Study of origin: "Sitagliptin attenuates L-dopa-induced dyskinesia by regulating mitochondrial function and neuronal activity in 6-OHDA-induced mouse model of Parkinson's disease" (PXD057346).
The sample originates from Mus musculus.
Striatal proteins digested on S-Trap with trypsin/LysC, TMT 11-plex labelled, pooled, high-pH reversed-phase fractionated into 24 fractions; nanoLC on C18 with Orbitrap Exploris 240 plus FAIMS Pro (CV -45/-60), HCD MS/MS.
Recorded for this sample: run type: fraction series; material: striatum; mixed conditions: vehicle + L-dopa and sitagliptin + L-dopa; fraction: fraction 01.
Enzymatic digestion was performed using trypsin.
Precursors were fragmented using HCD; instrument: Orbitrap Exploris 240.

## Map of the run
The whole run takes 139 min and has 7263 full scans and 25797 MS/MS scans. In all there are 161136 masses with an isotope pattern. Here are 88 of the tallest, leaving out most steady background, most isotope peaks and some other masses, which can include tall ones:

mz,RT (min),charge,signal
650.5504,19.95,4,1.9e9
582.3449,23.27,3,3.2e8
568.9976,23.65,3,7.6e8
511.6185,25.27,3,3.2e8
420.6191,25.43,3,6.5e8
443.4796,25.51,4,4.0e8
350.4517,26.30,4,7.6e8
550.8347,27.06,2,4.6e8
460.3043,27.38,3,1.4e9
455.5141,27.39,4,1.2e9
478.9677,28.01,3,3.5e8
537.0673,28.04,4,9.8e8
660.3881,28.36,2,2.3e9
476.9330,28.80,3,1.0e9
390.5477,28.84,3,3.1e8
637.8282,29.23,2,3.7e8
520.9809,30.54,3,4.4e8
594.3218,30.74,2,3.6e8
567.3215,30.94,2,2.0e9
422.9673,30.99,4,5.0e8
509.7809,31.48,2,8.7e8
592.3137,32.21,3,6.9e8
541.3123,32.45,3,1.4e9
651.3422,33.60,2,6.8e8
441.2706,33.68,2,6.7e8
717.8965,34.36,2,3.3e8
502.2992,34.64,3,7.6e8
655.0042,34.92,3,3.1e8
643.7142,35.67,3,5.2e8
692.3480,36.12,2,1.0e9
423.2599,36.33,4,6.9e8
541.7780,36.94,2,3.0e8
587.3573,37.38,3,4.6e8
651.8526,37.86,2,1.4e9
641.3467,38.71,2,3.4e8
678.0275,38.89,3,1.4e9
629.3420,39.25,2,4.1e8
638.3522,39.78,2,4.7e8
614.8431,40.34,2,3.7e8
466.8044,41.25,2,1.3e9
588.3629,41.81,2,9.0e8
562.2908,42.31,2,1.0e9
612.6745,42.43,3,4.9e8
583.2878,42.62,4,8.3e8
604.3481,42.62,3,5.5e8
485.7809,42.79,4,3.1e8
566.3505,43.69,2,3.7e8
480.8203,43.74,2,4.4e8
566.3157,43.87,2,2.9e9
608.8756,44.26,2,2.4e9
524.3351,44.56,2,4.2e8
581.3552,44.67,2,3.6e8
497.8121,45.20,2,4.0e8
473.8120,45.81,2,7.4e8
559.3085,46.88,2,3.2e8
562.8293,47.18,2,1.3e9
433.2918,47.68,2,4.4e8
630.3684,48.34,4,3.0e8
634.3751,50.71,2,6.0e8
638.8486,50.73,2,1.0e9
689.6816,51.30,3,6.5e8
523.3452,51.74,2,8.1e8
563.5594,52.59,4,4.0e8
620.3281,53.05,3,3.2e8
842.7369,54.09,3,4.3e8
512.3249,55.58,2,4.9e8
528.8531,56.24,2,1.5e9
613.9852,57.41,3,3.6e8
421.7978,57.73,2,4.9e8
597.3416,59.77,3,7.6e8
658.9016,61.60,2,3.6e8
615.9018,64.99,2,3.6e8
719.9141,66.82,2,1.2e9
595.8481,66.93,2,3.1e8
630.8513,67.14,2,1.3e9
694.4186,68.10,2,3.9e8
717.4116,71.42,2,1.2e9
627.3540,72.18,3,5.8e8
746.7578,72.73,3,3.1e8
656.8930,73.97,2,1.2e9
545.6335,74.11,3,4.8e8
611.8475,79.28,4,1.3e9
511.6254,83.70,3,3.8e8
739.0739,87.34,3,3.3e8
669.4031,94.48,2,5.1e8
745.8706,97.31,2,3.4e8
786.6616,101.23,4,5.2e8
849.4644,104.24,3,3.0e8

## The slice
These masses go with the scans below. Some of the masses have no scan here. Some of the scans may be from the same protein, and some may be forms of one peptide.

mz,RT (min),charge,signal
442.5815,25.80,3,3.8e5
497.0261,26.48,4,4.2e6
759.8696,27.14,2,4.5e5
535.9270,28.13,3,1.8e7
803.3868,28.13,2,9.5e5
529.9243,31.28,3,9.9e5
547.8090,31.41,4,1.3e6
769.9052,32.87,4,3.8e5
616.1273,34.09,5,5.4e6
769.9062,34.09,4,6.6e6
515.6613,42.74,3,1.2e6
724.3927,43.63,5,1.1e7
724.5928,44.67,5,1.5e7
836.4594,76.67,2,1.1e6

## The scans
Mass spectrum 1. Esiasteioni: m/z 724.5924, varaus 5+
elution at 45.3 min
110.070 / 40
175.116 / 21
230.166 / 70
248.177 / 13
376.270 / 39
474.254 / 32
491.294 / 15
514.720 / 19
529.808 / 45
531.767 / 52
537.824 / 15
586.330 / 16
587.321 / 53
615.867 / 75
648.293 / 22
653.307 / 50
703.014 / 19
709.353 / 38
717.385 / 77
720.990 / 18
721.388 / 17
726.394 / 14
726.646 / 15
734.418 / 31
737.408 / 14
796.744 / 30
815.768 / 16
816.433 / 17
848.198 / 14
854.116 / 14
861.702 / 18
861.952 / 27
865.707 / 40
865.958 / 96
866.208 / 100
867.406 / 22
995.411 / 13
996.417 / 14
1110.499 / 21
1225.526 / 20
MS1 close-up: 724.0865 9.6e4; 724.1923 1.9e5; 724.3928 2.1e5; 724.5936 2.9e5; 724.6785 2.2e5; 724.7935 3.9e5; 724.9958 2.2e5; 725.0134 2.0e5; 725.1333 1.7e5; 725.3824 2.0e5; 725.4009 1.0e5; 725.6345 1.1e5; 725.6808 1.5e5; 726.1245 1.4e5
Proposed peptide: [+229.1629]-QVEK[+229.1629]N[+0.9840]DEDQK[+229.1629]IEQDGVK[+229.1629]PEDK[+229.1629] picked at isotope +1 - 80% or [+229.1629]-QVEK[+229.1629]N[+0.9840]DEDQ[+0.9840]K[+229.1629]IEQDGVK[+229.1629]PEDK[+229.1629] - 5%
Peak annotations for the first candidate: 230.166 -> intact tag, 376.270 -> y1, 491.294 -> y2, 529.808 -> b5²⁺, 537.824 -> y5²⁺, 586.330 -> b3, 587.321 -> b6²⁺, 615.867 -> y7²⁺, 709.353 -> b8²⁺, 717.385 -> y4, 720.990 -> precursor-NH3⁵⁺, 734.418 -> y13³⁺, 737.408 -> y9²⁺, 796.744 -> b14³⁺, 815.768 -> y15³⁺, 854.116 -> y16³⁺

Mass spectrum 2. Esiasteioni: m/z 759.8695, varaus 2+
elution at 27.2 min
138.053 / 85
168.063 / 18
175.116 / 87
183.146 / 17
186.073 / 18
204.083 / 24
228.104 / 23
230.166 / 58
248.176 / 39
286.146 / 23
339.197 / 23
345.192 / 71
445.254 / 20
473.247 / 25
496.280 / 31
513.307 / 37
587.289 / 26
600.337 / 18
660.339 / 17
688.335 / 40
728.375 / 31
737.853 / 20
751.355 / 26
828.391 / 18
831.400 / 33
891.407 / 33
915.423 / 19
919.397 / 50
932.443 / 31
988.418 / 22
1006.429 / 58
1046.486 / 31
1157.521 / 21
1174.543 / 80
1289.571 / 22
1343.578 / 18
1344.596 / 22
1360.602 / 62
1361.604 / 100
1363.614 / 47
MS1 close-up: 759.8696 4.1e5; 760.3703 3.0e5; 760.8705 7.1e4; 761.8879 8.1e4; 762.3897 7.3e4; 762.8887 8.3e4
Proposed peptide: [+229.1629]-DQNTAC[+57.0215]SPLQR - 99%
Peak annotations: 175.116 -> y1, 230.166 -> intact tag, 286.146 -> y2-NH3, 339.197 -> internal PLQ, 345.192 -> b1, 445.254 -> a2, 473.247 -> b2, 496.280 -> y4-NH3, 513.307 -> y4, 587.289 -> b3, 600.337 -> y5, 660.339 -> a4, 688.335 -> b4, 751.355 -> precursor-NH3²⁺, 831.400 -> y7, 891.407 -> a6, 915.423 -> y8-NH3, 919.397 -> b6, 932.443 -> y8, 988.418 -> b7-H2O, 1006.429 -> b7, 1046.486 -> y9, 1157.521 -> y10-NH3, 1174.543 -> y10

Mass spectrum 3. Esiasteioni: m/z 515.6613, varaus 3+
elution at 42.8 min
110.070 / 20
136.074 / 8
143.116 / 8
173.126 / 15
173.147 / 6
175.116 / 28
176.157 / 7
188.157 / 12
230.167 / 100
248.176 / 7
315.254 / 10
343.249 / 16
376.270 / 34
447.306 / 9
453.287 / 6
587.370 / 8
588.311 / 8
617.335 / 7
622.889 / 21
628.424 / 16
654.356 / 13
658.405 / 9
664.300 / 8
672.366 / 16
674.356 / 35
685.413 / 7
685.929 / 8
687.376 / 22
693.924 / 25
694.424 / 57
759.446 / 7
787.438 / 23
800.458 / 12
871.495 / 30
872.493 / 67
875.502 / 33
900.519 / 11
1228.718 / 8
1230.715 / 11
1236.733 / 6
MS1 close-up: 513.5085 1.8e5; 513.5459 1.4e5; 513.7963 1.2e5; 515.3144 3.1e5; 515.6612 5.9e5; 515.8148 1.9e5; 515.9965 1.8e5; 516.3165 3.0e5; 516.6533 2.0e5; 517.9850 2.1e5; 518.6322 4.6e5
Proposed peptide: [+229.1629]-AAGTSGLILK[+229.1629]R - 99%
Peak annotations: 175.116 -> y1, 230.167 -> intact tag, 587.370 -> y9²⁺, 617.335 -> b5, 622.889 -> y10²⁺, 628.424 -> y3-NH3, 674.356 -> b6, 685.929 -> b10²⁺, 759.446 -> a7, 787.438 -> b7, 900.519 -> b8

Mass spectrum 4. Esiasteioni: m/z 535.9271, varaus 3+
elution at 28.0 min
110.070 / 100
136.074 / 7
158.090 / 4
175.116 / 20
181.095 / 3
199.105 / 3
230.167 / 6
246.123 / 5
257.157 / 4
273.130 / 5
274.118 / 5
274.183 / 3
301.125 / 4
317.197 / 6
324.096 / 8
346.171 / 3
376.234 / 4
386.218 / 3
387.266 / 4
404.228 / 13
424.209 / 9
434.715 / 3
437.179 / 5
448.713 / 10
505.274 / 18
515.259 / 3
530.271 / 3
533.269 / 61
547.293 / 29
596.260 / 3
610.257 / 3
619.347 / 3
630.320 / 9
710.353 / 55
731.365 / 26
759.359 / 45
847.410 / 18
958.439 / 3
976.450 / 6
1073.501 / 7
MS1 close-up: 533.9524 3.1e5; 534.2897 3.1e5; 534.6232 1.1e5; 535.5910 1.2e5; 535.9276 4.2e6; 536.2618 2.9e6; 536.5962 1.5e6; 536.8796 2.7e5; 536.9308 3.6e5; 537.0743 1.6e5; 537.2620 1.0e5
Proposed peptide: [+229.1629]-SSEPEHYC[+57.0215]LVR - 99%
Peak annotations: 110.070 -> imm H, 136.074 -> imm Y, 158.090 -> y1-NH3, 175.116 -> y1, 230.167 -> intact tag, 246.123 -> internal C[+57.0215]L-CO, 257.157 -> y2-NH3, 273.130 -> internal HY-CO, 274.118 -> internal C[+57.0215]L, 274.183 -> y2, 301.125 -> internal HY, 317.197 -> b1, 324.096 -> internal YC[+57.0215], 376.234 -> a2, 386.218 -> b2-H2O, 387.266 -> y3, 404.228 -> b2, 424.209 -> y6²⁺, 437.179 -> internal YC[+57.0215]L, 448.713 -> b6²⁺, 505.274 -> a3, 515.259 -> b3-H2O, 530.271 -> y4-NH3, 533.269 -> b3, 547.293 -> y4, 610.257 -> b8²⁺, 630.320 -> b4, 710.353 -> y5, 731.365 -> a5, 759.359 -> b5, 847.410 -> y6, 958.439 -> y7-H2O, 976.450 -> y7, 1073.501 -> y8

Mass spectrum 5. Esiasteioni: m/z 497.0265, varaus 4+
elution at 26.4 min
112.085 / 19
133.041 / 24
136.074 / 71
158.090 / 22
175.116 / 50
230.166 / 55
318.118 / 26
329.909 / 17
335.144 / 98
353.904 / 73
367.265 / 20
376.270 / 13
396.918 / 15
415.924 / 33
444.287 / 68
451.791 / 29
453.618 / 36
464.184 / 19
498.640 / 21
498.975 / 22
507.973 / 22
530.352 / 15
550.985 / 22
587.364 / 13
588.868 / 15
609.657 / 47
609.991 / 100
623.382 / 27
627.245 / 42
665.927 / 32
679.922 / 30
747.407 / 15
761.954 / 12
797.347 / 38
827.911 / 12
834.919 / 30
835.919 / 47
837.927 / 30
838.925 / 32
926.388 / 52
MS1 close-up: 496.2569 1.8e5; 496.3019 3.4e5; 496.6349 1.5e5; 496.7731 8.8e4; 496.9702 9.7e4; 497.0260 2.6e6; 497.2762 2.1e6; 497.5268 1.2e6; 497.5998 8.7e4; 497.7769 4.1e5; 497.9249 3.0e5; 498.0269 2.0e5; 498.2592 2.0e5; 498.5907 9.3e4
Proposed peptide: [+229.1629]-K[+229.1629]K[+229.1629]DEGLYEC[+57.0215]R - 99%
Peak annotations: 112.085 -> imm R-NH3, 133.041 -> imm C(cam), 136.074 -> imm Y, 158.090 -> y1-NH3, 175.116 -> y1, 230.166 -> intact tag, 318.118 -> y2-NH3, 335.144 -> y2, 353.904 -> b3³⁺, 396.918 -> b4³⁺, 415.924 -> b5³⁺, 453.618 -> b6³⁺, 464.184 -> y3, 507.973 -> b7³⁺, 530.352 -> b3²⁺, 550.985 -> b8³⁺, 623.382 -> b5²⁺, 627.245 -> y4, 679.922 -> b6²⁺, 797.347 -> y6, 926.388 -> y7

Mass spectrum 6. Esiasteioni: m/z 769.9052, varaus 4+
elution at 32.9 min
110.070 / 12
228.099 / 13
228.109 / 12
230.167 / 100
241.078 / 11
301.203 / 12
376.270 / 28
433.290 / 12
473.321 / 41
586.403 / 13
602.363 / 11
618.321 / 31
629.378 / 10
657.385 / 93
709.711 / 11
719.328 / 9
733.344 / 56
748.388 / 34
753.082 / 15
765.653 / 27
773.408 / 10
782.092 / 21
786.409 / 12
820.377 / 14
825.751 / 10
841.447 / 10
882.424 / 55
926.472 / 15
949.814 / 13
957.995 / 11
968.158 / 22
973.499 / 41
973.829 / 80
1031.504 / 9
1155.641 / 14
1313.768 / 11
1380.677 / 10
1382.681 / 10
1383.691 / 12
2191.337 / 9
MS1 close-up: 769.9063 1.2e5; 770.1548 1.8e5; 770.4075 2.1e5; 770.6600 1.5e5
Proposed peptide: [+229.1629]-ATTDN[+0.9840]SPSSK[+229.1629]AEDGPAK[+229.1629]EEPK[+229.1629] - 90%
Peak annotations: 230.167 -> intact tag, 301.203 -> b1, 376.270 -> y1, 473.321 -> y2, 602.363 -> y3, 618.321 -> b4, 657.385 -> y8²⁺, 733.344 -> b5, 753.082 -> y15³⁺, 765.653 -> precursor-NH3⁴⁺, 782.092 -> y16³⁺, 820.377 -> b6, 825.751 -> b18³⁺, 882.424 -> b13²⁺, 1313.768 -> y8

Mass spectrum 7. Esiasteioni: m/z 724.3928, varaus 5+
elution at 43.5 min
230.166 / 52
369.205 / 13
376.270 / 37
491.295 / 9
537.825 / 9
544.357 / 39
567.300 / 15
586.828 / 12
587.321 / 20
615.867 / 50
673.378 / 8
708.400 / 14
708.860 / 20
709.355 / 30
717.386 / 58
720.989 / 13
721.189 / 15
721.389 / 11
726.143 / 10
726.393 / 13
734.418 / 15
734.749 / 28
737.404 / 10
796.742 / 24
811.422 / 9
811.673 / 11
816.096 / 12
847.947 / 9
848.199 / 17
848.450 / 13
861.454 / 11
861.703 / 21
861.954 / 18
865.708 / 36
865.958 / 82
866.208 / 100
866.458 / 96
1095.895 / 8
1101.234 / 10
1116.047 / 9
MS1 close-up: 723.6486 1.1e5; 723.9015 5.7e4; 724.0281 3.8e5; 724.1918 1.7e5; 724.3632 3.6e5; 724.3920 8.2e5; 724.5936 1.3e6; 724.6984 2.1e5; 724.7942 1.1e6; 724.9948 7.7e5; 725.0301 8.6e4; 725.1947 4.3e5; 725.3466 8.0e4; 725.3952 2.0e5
Proposed peptide: [+229.1629]-QVEK[+229.1629]N[+0.9840]DEDQK[+229.1629]IEQDGVK[+229.1629]PEDK[+229.1629] - 45% or [+229.1629]-Q[+0.9840]VEK[+229.1629]NDEDQK[+229.1629]IEQDGVK[+229.1629]PEDK[+229.1629] - 15% or [+229.1629]-QVEK[+229.1629]NDEDQ[+0.9840]K[+229.1629]IEQDGVK[+229.1629]PEDK[+229.1629] - 10% or [+229.1629]-QVEK[+229.1629]NDEDQK[+229.1629]IEQ[+0.9840]DGVK[+229.1629]PEDK[+229.1629] - 5%
Peak annotations for the first candidate: 230.166 -> intact tag, 376.270 -> y1, 491.295 -> y2, 537.825 -> y5²⁺, 587.321 -> b6²⁺, 615.867 -> y7²⁺, 673.378 -> y8²⁺, 709.355 -> b8²⁺, 717.386 -> y4, 720.989 -> precursor-NH3⁵⁺, 721.189 -> precursor-NH3⁵⁺ 13C, 721.389 -> precursor-NH3⁵⁺ 13C2, 734.418 -> y13³⁺, 734.749 -> y13³⁺ 13C, 737.404 -> y9²⁺, 796.742 -> b14³⁺

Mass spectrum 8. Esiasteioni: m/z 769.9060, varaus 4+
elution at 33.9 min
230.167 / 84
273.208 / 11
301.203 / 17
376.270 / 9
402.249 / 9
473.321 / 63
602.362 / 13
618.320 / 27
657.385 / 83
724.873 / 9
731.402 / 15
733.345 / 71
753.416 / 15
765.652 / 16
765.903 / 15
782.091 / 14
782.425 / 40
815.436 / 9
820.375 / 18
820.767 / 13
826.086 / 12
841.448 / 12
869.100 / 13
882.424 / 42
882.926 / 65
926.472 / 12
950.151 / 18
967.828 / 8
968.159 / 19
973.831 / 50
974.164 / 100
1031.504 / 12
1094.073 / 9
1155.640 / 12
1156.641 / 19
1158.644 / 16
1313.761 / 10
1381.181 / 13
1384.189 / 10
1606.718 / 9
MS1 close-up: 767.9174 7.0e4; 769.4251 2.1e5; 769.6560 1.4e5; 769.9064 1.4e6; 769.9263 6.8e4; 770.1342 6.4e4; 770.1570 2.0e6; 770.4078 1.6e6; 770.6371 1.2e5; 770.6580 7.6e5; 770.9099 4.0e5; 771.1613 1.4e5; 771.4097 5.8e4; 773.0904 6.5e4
The same precursor as scan 6. The peaks in common include that scan's b6, b13²⁺, y1, y2, y3, y8, y8²⁺ and y16³⁺.
Proposed peptide: [+229.1629]-ATTDN[+0.9840]SPSSK[+229.1629]AEDGPAK[+229.1629]EEPK[+229.1629] - 99%
Peak annotations: 230.167 -> intact tag, 273.208 -> a1, 301.203 -> b1, 376.270 -> y1, 402.249 -> b2, 473.321 -> y2, 602.362 -> y3, 618.320 -> b4, 657.385 -> y8²⁺, 724.873 -> b10²⁺, 731.402 -> y4, 733.345 -> b5, 765.652 -> precursor-NH3⁴⁺, 765.903 -> precursor-NH3⁴⁺ 13C, 782.091 -> y16³⁺, 820.375 -> b6, 882.424 -> b13²⁺, 882.926 -> b13²⁺ 13C, 1313.761 -> y8

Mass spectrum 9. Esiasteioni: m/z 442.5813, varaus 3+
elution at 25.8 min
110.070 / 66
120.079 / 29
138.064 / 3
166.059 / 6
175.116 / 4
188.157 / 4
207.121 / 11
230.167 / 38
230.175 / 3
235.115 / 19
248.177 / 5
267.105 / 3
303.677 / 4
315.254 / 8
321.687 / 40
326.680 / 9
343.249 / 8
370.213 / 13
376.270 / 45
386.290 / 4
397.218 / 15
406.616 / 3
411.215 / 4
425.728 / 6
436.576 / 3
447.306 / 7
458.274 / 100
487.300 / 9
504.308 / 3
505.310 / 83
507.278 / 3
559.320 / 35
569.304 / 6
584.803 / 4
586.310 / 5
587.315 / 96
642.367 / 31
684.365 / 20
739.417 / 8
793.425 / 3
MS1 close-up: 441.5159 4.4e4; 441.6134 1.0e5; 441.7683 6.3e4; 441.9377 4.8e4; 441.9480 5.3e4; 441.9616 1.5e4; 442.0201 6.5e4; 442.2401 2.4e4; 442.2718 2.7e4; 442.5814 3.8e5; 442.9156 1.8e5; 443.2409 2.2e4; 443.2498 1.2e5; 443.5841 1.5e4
Proposed peptide: [+229.1629]-LDEPHEK[+229.1629] - 99%
Peak annotations: 110.070 -> imm H, 207.121 -> internal PH-CO, 230.167 -> intact tag, 235.115 -> internal PH, 267.105 -> internal HE, 315.254 -> a1, 321.687 -> y3²⁺, 343.249 -> b1, 370.213 -> y4²⁺, 376.270 -> y1, 411.215 -> b5²⁺, 425.728 -> y5-H2O²⁺, 436.576 -> precursor-H2O³⁺, 458.274 -> b2, 487.300 -> y2-H2O, 505.310 -> y2, 559.320 -> a3, 569.304 -> b3-H2O, 587.315 -> b3, 642.367 -> y3, 684.365 -> b4, 739.417 -> y4

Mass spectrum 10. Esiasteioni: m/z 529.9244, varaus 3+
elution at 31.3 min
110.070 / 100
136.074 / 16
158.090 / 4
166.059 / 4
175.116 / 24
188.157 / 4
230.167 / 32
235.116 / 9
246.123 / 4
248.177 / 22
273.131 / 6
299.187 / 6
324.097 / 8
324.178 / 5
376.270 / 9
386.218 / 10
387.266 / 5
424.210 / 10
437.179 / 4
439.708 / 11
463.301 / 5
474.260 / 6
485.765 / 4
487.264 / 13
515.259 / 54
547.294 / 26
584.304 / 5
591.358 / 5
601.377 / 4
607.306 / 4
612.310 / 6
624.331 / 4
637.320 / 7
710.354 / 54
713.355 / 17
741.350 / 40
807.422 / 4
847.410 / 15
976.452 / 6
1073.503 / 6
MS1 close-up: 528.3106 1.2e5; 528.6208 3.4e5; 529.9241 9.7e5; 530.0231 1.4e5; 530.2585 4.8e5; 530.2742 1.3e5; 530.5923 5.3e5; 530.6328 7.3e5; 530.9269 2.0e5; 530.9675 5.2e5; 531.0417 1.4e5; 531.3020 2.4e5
Compared with scan 4, this peptide measures about 18.01 Da lighter. Recurring here: scan 4's y1, y3, y4, y5, y6, y6²⁺, y7 and y8. Shifted by that mass: that scan's b1 to 299.187, b2 to 386.218, b3 to 515.259, b4 to 612.310, b5 to 741.350.
Proposed peptide: [+229.1629]-S[-18.0106]SEPEHYC[+57.0215]LVR - 70% or [+229.1629]-SS[-18.0106]EPEHYC[+57.0215]LVR - 15%
Peak annotations for the first candidate: 110.070 -> imm H, 136.074 -> imm Y, 158.090 -> y1-NH3, 175.116 -> y1, 230.167 -> intact tag, 299.187 -> b1, 324.097 -> internal YC[+57.0215], 386.218 -> b2, 387.266 -> y3, 424.210 -> y6²⁺, 437.179 -> internal YC[+57.0215]L, 439.708 -> b6²⁺, 487.264 -> a3, 515.259 -> b3, 547.294 -> y4, 612.310 -> b4, 710.354 -> y5, 713.355 -> a5, 741.350 -> b5, 847.410 -> y6, 976.452 -> y7, 1073.503 -> y8

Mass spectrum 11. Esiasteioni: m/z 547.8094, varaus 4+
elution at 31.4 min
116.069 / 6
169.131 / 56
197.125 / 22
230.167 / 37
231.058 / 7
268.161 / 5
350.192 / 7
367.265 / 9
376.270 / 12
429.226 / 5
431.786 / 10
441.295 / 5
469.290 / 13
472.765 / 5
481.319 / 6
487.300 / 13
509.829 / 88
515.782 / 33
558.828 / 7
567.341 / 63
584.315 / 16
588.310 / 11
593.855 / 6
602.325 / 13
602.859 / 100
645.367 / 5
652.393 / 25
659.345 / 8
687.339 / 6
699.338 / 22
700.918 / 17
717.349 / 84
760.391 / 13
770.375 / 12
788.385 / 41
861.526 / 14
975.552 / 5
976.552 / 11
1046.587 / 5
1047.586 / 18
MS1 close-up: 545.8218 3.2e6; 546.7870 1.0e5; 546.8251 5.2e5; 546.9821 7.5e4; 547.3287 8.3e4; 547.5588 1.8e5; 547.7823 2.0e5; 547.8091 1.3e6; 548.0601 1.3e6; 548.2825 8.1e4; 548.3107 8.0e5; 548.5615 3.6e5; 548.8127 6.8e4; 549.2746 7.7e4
Proposed peptide: EK[+229.1629]DDAPVADGVEK[+229.1629]K[+229.1629] - 99%
Peak annotations: 169.131 -> internal PV-CO, 197.125 -> internal PV, 230.167 -> intact tag, 231.058 -> internal DD, 268.161 -> internal APV, 367.265 -> y2²⁺, 376.270 -> y1, 431.786 -> y3²⁺, 469.290 -> b2-H2O, 481.319 -> y4²⁺, 487.300 -> b2, 509.829 -> y5²⁺, 558.828 -> y6-NH3²⁺, 567.341 -> y6²⁺, 584.315 -> b3-H2O, 588.310 -> internal K[+229.1629]DD, 593.855 -> y7-H2O²⁺, 602.325 -> b3, 602.859 -> y7²⁺, 652.393 -> y8²⁺, 659.345 -> internal K[+229.1629]DDA, 699.338 -> b4-H2O, 700.918 -> y9²⁺, 717.349 -> b4, 760.391 -> a5, 770.375 -> b5-H2O, 788.385 -> b5

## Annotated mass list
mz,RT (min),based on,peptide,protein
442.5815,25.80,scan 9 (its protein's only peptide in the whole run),[+229.1629]-LDEPHEK[+229.1629],Rasa2 (rests on one peptide)
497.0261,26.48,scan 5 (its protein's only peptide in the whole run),[+229.1629]-K[+229.1629]K[+229.1629]DEGLYEC[+57.0215]R,Vstm2a (rests on one peptide)
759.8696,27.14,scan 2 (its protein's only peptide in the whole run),[+229.1629]-DQNTAC[+57.0215]SPLQR,Dpyd (rests on one peptide)
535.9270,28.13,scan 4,[+229.1629]-SSEPEHYC[+57.0215]LVR,Itpka
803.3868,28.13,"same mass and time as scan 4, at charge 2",[+229.1629]-SSEPEHYC[+57.0215]LVR,Itpka
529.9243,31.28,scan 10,[+229.1629]-S[-18.0106]SEPEHYC[+57.0215]LVR (site uncertain),Itpka
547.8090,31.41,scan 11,EK[+229.1629]DDAPVADGVEK[+229.1629]K[+229.1629],Gap43
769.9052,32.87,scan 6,[+229.1629]-ATTDN[+0.9840]SPSSK[+229.1629]AEDGPAK[+229.1629]EEPK[+229.1629],Gap43
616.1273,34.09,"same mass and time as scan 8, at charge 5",[+229.1629]-ATTDN[+0.9840]SPSSK[+229.1629]AEDGPAK[+229.1629]EEPK[+229.1629],Gap43
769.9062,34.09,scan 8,[+229.1629]-ATTDN[+0.9840]SPSSK[+229.1629]AEDGPAK[+229.1629]EEPK[+229.1629],Gap43
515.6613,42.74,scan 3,[+229.1629]-AAGTSGLILK[+229.1629]R,Itpka
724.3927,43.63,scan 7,[+229.1629]-QVEK[+229.1629]N[+0.9840]DEDQK[+229.1629]IEQDGVK[+229.1629]PEDK[+229.1629] (only a guess),"Gap43, if the peptide is right"
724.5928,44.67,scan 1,[+229.1629]-QVEK[+229.1629]N[+0.9840]DEDQK[+229.1629]IEQDGVK[+229.1629]PEDK[+229.1629] picked at isotope +1 (uncertain),Gap43
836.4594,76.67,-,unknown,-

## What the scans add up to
- Scans 1, 6, 8 and 11: 3 peptides of Neuromodulin (Gap43, P06837). These scans cover residues 10-30, 68-81 and 137-157 of its 227 residues. Scan 7 may belong here too.
- Scans 3, 4 and 10: 2 peptides of Inositol-trisphosphate 3-kinase A (Itpka, Q8R071). These scans cover residues 198-219 of its 459 residues.